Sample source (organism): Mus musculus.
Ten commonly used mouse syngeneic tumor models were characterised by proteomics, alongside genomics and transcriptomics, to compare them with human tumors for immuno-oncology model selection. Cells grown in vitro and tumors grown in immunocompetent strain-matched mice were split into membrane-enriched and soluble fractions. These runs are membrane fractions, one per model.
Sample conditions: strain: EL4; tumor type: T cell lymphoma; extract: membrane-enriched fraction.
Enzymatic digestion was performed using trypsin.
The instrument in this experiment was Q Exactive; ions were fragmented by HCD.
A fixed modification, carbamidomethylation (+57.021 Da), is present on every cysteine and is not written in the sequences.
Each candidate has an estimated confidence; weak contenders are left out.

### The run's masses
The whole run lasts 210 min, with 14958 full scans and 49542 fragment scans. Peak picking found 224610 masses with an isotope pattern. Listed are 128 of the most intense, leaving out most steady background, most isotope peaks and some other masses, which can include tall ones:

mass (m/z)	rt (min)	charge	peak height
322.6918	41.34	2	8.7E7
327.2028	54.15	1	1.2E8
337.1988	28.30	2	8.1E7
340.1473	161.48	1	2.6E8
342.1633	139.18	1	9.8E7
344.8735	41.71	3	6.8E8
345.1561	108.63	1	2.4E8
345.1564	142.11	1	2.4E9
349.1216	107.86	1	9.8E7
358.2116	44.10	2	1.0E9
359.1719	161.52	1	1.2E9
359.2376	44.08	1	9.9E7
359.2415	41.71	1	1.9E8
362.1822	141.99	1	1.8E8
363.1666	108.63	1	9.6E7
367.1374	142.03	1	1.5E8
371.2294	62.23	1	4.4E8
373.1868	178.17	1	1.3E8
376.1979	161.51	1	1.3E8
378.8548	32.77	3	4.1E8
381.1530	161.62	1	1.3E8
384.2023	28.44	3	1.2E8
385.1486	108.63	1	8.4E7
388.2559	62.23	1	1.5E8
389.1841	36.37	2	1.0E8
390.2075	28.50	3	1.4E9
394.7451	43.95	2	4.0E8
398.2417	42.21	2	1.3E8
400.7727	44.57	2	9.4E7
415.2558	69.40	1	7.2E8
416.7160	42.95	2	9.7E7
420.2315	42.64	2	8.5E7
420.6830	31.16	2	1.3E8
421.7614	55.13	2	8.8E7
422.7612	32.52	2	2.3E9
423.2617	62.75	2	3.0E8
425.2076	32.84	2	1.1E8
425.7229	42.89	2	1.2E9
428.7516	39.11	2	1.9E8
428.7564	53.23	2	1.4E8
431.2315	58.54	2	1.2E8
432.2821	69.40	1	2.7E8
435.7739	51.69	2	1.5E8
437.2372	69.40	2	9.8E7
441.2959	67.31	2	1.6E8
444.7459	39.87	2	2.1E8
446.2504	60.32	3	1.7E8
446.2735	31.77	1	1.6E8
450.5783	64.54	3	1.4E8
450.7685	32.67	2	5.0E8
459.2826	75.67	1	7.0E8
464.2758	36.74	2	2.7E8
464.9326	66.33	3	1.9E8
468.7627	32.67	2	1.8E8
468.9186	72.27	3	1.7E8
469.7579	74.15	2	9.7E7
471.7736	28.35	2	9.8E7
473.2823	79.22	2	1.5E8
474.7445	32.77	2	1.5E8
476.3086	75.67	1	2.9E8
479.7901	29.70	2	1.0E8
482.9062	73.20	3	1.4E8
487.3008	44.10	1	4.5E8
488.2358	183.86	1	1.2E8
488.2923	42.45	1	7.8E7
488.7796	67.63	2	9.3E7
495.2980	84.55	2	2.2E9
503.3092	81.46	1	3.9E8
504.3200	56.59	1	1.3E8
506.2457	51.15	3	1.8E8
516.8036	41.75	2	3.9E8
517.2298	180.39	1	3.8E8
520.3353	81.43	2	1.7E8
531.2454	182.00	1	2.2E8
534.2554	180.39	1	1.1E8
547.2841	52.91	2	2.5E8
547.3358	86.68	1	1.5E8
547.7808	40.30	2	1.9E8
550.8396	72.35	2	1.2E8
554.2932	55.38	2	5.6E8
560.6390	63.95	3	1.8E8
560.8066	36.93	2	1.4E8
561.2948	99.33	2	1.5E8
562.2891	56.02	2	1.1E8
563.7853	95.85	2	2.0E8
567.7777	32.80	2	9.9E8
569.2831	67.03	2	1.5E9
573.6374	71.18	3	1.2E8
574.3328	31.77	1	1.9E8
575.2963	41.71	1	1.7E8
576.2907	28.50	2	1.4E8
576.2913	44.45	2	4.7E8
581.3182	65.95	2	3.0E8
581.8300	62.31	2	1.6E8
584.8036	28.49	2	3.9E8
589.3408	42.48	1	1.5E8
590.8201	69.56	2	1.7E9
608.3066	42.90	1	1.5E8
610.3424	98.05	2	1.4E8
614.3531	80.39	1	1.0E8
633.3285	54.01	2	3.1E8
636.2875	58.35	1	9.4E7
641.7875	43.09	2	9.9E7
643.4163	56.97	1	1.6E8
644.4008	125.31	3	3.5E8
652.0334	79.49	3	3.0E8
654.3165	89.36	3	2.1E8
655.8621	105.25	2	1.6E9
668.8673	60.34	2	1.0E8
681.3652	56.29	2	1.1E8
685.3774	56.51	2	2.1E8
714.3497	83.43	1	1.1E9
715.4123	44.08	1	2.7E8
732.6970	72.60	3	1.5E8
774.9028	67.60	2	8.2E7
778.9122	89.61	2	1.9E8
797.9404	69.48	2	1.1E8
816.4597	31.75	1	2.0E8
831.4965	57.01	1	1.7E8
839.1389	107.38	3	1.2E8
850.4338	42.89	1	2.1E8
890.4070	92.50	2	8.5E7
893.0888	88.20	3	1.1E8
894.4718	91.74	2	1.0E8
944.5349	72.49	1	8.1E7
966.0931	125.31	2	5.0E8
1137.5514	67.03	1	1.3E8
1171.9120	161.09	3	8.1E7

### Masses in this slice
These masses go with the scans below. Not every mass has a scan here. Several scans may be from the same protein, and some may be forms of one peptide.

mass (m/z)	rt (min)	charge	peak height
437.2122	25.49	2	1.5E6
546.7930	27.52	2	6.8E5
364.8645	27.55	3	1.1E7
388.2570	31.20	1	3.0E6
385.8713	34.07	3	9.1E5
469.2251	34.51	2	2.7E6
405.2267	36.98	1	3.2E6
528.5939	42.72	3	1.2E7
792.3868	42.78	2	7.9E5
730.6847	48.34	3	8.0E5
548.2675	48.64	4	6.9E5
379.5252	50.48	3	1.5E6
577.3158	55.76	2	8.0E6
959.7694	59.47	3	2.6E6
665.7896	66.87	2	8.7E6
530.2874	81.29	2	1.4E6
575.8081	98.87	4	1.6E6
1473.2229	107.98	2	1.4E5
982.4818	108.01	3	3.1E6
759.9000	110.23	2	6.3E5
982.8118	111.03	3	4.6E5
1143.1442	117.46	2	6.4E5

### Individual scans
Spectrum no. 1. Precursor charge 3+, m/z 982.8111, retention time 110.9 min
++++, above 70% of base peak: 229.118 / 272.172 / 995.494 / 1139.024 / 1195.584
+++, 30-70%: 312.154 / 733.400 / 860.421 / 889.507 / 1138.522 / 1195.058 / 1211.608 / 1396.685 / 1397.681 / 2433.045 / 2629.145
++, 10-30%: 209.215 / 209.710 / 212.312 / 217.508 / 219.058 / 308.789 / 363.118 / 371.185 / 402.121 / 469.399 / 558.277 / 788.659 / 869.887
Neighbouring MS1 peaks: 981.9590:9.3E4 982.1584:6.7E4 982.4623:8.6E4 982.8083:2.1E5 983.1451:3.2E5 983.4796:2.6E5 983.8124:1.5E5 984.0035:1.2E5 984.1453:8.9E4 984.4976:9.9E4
First choice: VELSEIN[Deamidated]GDAGSTYINASYIDGFKEPR
Est. probability: 45%
Not ruled out: VELSEINGDAGSTYIN[Deamidated]ASYIDGFKEPR 35%
These differ only in where the modification sits.
Annotated peaks for the leading candidate: 229.118 b2, 272.172 y2, 1139.024 y21^2 iso1, 733.400 y6, 1138.522 y21^2, 1211.608 y10, 1195.058 y22^2, 1397.681 y12 iso1, 1396.685 y12, 558.277 b5

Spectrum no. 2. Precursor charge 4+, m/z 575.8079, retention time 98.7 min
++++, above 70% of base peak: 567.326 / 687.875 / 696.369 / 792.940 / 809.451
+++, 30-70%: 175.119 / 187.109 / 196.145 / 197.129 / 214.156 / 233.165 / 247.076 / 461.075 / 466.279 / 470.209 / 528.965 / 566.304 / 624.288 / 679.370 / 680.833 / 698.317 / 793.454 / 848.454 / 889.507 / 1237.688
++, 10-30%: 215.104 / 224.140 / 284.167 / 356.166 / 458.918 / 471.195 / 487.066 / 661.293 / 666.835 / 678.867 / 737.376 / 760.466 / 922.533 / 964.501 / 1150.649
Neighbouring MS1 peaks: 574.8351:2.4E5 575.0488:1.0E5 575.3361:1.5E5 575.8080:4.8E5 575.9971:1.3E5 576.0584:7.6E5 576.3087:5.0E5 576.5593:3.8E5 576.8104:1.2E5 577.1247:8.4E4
First choice: QLMDVEPIHSDILLETYKR
Est. probability: 99%
Annotated peaks: 696.369 y5, 687.875 y11^2, 809.451 y6, 567.326 y4, 792.940 y13^2, 214.156 a2, 187.109 int. DV-CO, 624.288 b11-H2O^2, 528.965 y13^3, 1237.688 y10, 698.317 b6-H2O, 470.209 b4-H2O, 679.370 y11-H2O^2 iso1, 247.076 int. MD, 466.279 y3, 175.119 y1, 848.454 y14-H2O^2, 680.833 b12-H2O^2, 458.918 y11^3, 678.867 y11-H2O^2, 922.533 y7, 1150.649 y9, 964.501 y16^2, 215.104 int. DV, 471.195 b4-NH3, 737.376 b13-H2O^2, 284.167 y4^2, 356.166 b3-NH3, 224.140 b2-H2O

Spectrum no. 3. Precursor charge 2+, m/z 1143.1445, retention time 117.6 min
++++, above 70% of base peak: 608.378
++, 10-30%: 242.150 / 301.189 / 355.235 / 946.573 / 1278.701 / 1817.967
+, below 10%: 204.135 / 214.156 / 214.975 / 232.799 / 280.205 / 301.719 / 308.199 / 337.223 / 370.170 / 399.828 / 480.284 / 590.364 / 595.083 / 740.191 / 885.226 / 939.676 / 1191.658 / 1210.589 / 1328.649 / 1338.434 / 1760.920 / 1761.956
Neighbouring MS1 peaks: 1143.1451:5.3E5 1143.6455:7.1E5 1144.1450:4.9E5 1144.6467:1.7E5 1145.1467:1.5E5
First choice: QILLGPNTGLSGGMPGALPPLPGK
Est. probability: 90%
Annotated peaks: 608.378 y6, 301.189 y3, 946.573 y10, 355.235 b3, 1817.967 y20, 1278.701 y14, 242.150 b2, 214.156 a2, 1191.658 y13, 308.199 int. LPP, 337.223 b3-H2O, 370.170 int. GPNT, 204.135 y2

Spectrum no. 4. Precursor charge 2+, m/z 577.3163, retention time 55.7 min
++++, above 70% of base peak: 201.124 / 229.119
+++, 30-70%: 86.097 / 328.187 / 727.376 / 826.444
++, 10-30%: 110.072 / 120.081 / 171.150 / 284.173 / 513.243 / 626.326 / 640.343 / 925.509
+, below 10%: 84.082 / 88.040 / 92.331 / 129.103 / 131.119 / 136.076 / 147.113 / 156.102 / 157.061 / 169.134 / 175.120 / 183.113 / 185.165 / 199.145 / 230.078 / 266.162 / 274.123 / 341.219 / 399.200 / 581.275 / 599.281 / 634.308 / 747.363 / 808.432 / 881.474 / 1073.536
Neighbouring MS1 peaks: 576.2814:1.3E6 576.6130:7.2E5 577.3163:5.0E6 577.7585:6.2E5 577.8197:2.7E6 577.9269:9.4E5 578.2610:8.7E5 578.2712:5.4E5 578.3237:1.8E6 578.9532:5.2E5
First choice: DIVVTINDHK
Est. probability: 99%
Annotated peaks: 201.124 a2, 229.119 b2, 727.376 y6, 826.444 y7, 86.097 imm L/I, 328.187 b3, 284.173 y2, 171.150 int. VV-CO, 925.509 y8, 110.072 imm H, 513.243 y4, 626.326 y5, 199.145 int. VV, 266.162 y2-H2O, 129.103 y1-H2O, 808.432 y7-H2O, 147.113 y1, 399.200 y3, 230.078 int. ND, 84.082 imm K-NH3, 88.040 a1

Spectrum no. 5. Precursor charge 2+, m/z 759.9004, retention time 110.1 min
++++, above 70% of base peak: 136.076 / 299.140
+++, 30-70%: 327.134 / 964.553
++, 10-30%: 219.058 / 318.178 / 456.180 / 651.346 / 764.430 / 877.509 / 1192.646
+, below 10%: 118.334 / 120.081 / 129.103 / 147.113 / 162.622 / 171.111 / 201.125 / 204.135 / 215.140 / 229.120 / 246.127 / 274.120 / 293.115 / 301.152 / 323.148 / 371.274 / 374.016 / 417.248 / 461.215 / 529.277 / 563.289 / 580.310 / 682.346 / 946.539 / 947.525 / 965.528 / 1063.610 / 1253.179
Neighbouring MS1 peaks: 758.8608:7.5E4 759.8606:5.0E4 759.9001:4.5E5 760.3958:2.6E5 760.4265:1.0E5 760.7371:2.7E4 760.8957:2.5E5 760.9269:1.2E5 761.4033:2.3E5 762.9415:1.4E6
First choice: YYEVSLLAYVNGK
Est. probability: 99%
Annotated peaks: 136.076 imm Y, 299.140 a2, 327.134 b2, 964.553 y9, 456.180 b3, 318.178 y3, 651.346 y6, 1192.646 y11, 764.430 y7, 877.509 y8, 946.539 y9-H2O, 580.310 y5, 204.135 y2, 1063.610 y10, 417.248 y4, 201.125 int. SL, 129.103 y1-H2O, 301.152 y3-NH3, 947.525 y9-NH3, 563.289 y5-NH3, 229.120 int. EV, 293.115 int. YE, 147.113 y1

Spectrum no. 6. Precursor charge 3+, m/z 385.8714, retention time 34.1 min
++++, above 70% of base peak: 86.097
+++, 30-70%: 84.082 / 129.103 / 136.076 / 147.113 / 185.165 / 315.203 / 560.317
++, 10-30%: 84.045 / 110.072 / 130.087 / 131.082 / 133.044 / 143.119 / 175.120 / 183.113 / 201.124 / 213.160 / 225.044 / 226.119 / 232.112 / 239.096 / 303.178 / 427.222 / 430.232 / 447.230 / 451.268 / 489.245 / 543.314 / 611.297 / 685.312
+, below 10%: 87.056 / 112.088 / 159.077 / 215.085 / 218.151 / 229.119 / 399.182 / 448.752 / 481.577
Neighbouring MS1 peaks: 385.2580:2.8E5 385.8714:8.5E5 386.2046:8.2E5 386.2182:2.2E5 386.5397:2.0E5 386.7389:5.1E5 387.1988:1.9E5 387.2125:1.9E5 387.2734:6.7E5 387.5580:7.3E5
First choice: CVRPDGPLNK
Est. probability: 75%
Annotated peaks: 86.097 imm L/I, 129.103 y1-H2O, 84.082 imm K-NH3, 147.113 y1, 131.082 y2^2, 130.087 y1-NH3, 133.044 a1, 232.112 a2, 685.312 b6, 87.056 imm N, 112.088 imm R-NH3, 448.752 y8^2, 399.182 b3-NH3

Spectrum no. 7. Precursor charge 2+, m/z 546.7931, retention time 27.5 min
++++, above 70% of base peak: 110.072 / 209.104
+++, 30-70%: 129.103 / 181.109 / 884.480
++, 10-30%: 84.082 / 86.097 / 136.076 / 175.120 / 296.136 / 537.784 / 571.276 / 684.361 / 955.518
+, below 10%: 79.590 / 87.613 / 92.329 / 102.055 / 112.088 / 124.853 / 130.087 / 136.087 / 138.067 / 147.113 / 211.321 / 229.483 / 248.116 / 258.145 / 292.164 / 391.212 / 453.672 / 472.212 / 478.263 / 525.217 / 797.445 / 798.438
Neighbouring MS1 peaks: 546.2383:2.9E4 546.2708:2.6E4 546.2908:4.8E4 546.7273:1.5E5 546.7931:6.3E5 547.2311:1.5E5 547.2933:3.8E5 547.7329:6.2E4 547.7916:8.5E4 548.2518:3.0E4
First choice: HASILVHCR
Est. probability: 99%
Annotated peaks: 110.072 imm H, 209.104 b2, 884.480 y7, 181.109 a2, 955.518 y8, 684.361 y5, 571.276 y4, 175.120 y1, 537.784 prec-H2O^2, 296.136 b3, 86.097 imm L/I, 797.445 y6, 472.212 y3, 478.263 y8^2, 112.088 imm R-NH3, 391.212 b4-H2O

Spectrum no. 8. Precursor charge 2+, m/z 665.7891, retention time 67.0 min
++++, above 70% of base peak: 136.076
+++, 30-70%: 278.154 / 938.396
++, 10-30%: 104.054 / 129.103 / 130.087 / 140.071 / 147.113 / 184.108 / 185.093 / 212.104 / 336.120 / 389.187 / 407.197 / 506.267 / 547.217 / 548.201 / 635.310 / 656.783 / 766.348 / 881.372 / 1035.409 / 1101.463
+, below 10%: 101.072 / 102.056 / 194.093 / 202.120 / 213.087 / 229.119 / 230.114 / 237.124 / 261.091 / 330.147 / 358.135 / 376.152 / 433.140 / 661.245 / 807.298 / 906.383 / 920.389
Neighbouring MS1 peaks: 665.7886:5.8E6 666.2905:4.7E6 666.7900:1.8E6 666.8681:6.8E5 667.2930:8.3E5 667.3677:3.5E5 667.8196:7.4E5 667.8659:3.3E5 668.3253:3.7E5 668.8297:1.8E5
First choice: QTYGDMEVEMK
Est. probability: 99%
Annotated peaks: 136.076 imm Y, 938.396 y8, 278.154 y2, 656.783 prec-H2O^2, 1101.463 y9, 147.113 y1, 766.348 y6, 389.187 y3-H2O, 212.104 b2-H2O, 129.103 y1-H2O, 336.120 int. YGD, 506.267 y4, 407.197 y3, 130.087 y1-NH3, 548.201 b5-NH3, 635.310 y5, 881.372 y7, 547.217 b5-H2O, 104.054 imm M, 1035.409 b9-H2O, 202.120 a2, 807.298 b7-H2O, 230.114 b2, 213.087 b2-NH3, 101.072 a1, 261.091 int. ME, 433.140 int. GDME, 102.056 imm E, 376.152 b3-NH3, 920.389 y8-H2O, 229.119 int. EV

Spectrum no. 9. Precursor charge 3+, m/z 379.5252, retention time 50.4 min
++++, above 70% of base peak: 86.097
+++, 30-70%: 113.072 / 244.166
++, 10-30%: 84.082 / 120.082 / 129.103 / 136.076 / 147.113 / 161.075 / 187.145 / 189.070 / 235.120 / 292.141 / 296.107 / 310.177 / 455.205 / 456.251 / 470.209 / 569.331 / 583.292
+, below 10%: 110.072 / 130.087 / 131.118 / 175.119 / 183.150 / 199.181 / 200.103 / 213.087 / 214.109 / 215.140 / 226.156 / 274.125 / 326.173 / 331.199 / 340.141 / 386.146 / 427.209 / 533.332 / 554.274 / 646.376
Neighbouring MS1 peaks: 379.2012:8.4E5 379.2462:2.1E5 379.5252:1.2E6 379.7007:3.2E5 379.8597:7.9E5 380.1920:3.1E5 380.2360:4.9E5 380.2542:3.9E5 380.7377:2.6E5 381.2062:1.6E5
First choice: PHGYVLCYK
Est. probability: 99%
Annotated peaks: 86.097 imm L/I, 235.120 b2, 470.209 y3, 129.103 y1-H2O, 136.076 imm Y, 147.113 y1, 84.082 imm K-NH3, 310.177 y2, 455.205 b4, 583.292 y4, 292.141 b3, 554.274 b5, 274.125 int. LC, 130.087 y1-NH3, 110.072 imm H, 427.209 a4

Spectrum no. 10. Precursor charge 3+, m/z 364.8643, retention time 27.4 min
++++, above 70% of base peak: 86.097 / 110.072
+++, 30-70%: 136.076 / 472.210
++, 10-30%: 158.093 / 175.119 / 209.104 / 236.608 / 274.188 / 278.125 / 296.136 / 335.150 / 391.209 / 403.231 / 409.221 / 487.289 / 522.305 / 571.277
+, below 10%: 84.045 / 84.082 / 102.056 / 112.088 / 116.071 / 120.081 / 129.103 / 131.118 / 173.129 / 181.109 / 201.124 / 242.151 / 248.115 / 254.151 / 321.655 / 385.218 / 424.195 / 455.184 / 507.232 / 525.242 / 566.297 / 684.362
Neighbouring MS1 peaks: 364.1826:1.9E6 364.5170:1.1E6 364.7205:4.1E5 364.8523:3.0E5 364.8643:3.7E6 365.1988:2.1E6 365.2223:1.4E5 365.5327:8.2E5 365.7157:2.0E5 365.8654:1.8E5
The same neutral mass as scan 7, at another charge and at about the same time. Recurring here: that scan's b2, b3, y1, y3, y4 and y5.
First choice: HASILVHCR
Est. probability: 99%
Annotated peaks: 110.072 imm H, 86.097 imm L/I, 472.210 y3, 175.119 y1, 209.104 b2, 571.277 y4, 335.150 y2, 409.221 b4, 296.136 b3, 236.608 y3^2, 391.209 b4-H2O, 522.305 b5, 158.093 y1-NH3, 278.125 b3-H2O, 181.109 a2, 684.362 y5, 173.129 int. SI-CO, 201.124 int. SI, 112.088 imm R-NH3, 455.184 y3-NH3
Probably co-isolated: SAHAGTYEVR, 3+, precursor 364.18. Ions: 274.188 y2, 403.231 y3, 424.195 b5, 525.242 b6, 566.297 y4

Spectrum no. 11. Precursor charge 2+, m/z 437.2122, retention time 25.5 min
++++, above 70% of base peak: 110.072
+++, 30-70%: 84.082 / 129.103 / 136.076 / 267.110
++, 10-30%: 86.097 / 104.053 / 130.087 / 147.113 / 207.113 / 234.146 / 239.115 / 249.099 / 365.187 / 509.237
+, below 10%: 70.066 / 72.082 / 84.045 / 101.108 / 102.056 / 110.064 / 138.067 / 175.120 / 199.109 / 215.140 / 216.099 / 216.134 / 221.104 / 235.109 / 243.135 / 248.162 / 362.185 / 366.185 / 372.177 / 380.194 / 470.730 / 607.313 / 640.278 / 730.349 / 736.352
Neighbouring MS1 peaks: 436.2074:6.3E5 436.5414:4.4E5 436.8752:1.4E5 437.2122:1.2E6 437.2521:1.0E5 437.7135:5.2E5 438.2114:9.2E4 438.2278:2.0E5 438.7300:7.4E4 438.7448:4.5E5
First choice: HELEMSK
Est. probability: 99%
Annotated peaks: 110.072 imm H, 84.082 imm K-NH3, 129.103 y1-H2O, 267.110 b2, 130.087 y1-NH3, 147.113 y1, 234.146 y2, 509.237 b4, 239.115 a2, 86.097 imm L/I, 249.099 b2-H2O, 365.187 y3, 104.053 imm M, 216.134 y2-H2O, 102.056 imm E, 640.278 b5, 607.313 y5, 736.352 y6, 380.194 b3, 362.185 b3-H2O, 243.135 int. EL, 215.140 int. EL-CO, 101.108 imm K, 84.045 imm E-H2O, 372.177 int. ELE

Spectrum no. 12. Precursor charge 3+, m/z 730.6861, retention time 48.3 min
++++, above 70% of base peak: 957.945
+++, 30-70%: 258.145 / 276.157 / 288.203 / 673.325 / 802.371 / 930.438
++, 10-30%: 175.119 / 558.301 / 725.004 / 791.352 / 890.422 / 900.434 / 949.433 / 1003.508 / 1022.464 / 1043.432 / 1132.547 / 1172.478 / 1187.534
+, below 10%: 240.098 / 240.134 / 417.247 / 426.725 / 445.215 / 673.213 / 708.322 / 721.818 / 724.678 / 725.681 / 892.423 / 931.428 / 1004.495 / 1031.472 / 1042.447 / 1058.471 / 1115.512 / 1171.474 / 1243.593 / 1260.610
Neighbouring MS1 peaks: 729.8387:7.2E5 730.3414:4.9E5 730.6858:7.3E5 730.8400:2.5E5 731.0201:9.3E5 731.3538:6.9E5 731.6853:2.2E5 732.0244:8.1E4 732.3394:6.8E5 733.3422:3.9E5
First choice: RSSNLDEQQELVERDDEK
Est. probability: 99%
Annotated peaks: 957.945 b16^2, 673.325 b6, 802.371 b7, 258.145 y2-H2O, 276.157 y2, 930.438 b8, 725.004 prec-NH3^3, 1132.547 y9, 890.422 y7, 558.301 b5, 1003.508 y8, 1022.464 b17^2, 949.433 b16-NH3^2, 900.434 b15^2, 791.352 y6, 1187.534 b10, 1260.610 y10, 445.215 b4, 1115.512 y9-NH3, 1243.593 y10-NH3, 724.678 prec-H2O^3

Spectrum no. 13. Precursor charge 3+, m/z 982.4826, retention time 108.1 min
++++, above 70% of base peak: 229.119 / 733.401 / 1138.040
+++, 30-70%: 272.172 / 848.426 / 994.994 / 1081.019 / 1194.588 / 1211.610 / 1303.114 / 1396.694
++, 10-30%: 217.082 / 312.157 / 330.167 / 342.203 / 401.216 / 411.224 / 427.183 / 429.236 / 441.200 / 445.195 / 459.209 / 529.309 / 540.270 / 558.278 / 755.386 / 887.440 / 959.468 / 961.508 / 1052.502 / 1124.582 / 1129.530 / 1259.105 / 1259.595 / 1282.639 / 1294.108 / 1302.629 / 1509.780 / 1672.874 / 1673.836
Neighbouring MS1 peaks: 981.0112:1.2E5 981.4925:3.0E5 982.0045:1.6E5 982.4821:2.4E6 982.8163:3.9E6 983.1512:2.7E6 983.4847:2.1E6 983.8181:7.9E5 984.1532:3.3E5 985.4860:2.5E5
First choice: VELSEINGDAGSTYINASYIDGFKEPR
Est. probability: 99%
Annotated peaks: 229.119 b2, 1138.040 y21^2, 733.401 y6, 272.172 y2, 1396.694 y12, 1194.588 y22^2, 994.994 y18^2, 1211.610 y10, 1081.019 y20^2, 848.426 y7, 1509.780 y13, 330.167 int. ELS, 1282.639 y11, 342.203 b3, 959.468 y17^2, 558.278 b5, 312.157 int. ELS-H2O, 1302.629 y24^2, 1124.582 y9, 961.508 y8, 540.270 b5-H2O, 217.082 int. SE, 529.309 y4, 1129.530 y21-NH3^2, 459.209 int. ELSE, 1294.108 y24-NH3^2, 1052.502 y19^2, 411.224 b4-H2O, 755.386 y13^2, 887.440 y15^2, 401.216 y3, 1259.105 y23^2, 429.236 b4

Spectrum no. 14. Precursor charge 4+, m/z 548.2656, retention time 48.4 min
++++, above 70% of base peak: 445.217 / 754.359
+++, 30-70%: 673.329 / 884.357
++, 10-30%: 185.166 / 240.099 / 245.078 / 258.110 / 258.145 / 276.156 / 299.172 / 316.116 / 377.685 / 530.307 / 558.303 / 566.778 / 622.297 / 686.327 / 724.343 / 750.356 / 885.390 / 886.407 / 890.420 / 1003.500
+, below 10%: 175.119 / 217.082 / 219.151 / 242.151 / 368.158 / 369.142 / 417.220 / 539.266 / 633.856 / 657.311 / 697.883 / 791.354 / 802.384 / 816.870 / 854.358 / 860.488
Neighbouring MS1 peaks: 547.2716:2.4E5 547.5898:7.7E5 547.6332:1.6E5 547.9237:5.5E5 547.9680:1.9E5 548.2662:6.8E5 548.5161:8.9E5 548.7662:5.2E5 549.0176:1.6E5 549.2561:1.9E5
Same neutral mass as scan 12, in a different charge state and at about the same time. Recurring here: that scan's b4, b5, b6, y2, y6, y7 and y8.
First choice: RSSNLDEQQELVERDDEK
Est. probability: 99%
Annotated peaks: 445.217 b4, 673.329 b6, 558.303 b5, 622.297 y10-NH3^2, 686.327 y11-NH3^2, 245.078 int. DE, 258.145 y2-H2O, 276.156 y2, 530.307 a5, 890.420 y7, 1003.500 y8, 566.778 y9^2, 258.110 int. EQ, 750.356 y12-H2O^2, 240.099 int. EQ-H2O, 791.354 y6, 217.082 int. DE-CO, 417.220 a4, 816.870 y13^2

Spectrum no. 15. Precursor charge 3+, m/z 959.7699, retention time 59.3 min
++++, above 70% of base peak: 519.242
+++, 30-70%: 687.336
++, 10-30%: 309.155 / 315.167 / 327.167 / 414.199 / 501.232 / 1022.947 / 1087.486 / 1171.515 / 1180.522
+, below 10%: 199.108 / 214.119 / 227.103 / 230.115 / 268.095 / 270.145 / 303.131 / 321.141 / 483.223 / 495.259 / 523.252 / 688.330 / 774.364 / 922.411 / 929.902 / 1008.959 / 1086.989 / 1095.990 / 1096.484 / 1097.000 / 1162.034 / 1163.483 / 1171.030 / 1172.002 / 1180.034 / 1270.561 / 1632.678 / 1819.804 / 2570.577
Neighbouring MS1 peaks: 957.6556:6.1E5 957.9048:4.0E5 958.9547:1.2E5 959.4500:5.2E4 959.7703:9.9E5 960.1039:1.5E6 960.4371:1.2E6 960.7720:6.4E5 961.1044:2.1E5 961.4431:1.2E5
First choice: GVGTPEPTNSAEEPEHAANGSASPAPTQSS
Est. probability: 60%
Annotated peaks: 519.242 y5, 687.336 y7, 309.155 int. PTQ-H2O, 327.167 int. PTQ, 1171.515 b25-NH3^2, 414.199 int. PTQS, 315.167 b4, 501.232 y5-H2O, 321.141 y3, 1096.484 b23^2 iso1, 1270.561 b27-NH3^2, 199.108 int. TP, 1180.034 b25^2, 227.103 int. PE, 303.131 y3-H2O, 270.145 int. APT, 523.252 b6-H2O, 1171.030 b25-H2O^2, 1086.989 b23-H2O^2, 495.259 int. PAPTQ, 1095.990 b23^2, 774.364 y8, 214.119 b3, 230.115 int. TQ

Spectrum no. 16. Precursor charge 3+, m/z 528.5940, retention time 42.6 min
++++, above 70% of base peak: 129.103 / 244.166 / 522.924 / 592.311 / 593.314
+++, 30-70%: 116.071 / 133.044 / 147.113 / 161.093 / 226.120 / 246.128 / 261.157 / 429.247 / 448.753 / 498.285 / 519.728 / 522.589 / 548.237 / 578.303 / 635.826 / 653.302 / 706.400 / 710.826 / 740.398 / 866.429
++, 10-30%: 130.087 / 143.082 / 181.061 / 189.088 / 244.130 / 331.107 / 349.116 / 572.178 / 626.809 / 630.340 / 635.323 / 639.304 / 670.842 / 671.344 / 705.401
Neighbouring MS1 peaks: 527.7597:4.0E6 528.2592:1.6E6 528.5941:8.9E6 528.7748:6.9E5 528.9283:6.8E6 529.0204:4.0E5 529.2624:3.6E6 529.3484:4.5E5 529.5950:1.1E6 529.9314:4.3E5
First choice: QDANCVRPDGPLNK
Est. probability: 99%
Annotated peaks: 522.924 prec-NH3^3, 129.103 y1-H2O, 522.589 prec-H2O^3, 548.237 b10-H2O^2, 133.044 imm C(cam), 261.157 y2, 448.753 y8^2, 147.113 y1, 519.728 b9-H2O^2, 578.303 y10^2, 710.826 b13-NH3^2, 498.285 y9^2, 740.398 y7, 635.826 y11^2 iso1, 653.302 b12-H2O^2, 635.323 y11^2, 130.087 y1-NH3, 671.344 y12^2 iso1, 670.842 y12^2, 626.809 y11-NH3^2, 244.130 y2-NH3, 572.178 b5-NH3

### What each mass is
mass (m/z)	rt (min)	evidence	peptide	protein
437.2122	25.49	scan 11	HELEMSK	Ptprc
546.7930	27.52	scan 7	HASILVHCR	Ptprc
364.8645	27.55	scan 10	HASILVHCR	Ptprc
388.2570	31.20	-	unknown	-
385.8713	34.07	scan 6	CVRPDGPLNK (uncertain)	Ptprc, if the peptide is right
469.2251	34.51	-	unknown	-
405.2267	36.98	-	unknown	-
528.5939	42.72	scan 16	QDANCVRPDGPLNK	Ptprc
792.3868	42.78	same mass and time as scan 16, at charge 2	QDANCVRPDGPLNK	Ptprc
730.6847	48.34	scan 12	RSSNLDEQQELVERDDEK	Ptprc
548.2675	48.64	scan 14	RSSNLDEQQELVERDDEK	Ptprc
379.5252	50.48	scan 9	PHGYVLCYK	Ptprc
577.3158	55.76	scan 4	DIVVTINDHK	Ptprc
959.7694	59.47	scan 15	GVGTPEPTNSAEEPEHAANGSASPAPTQSS (uncertain)	Ptprc, if the peptide is right
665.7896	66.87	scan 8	QTYGDMEVEMK	Ptprc
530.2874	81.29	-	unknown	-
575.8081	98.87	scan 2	QLMDVEPIHSDILLETYKR	Ptprc
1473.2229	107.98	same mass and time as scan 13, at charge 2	VELSEINGDAGSTYINASYIDGFKEPR	Ptprc
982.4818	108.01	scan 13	VELSEINGDAGSTYINASYIDGFKEPR	Ptprc
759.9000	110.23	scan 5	YYEVSLLAYVNGK	Ptprc
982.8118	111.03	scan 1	VELSEIN[Deamidated]GDAGSTYINASYIDGFKEPR (only a guess)	Ptprc, if the peptide is right
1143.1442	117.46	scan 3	QILLGPNTGLSGGMPGALPPLPGK	Tomm22

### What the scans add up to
- Scans 2, 4, 5, 7, 8, 9, 10, 11, 12, 13, 14 and 16: 10 peptides of Receptor-type tyrosine-protein phosphatase C (Ptprc, P06800). These scans cover residues 409-417, 443-455, 597-633, 683-709, 767-776, 978-984, 1070-1080, 1150-1158 and 1244-1257 of its 1293 residues. Scans 1, 6 and 15 may belong here too.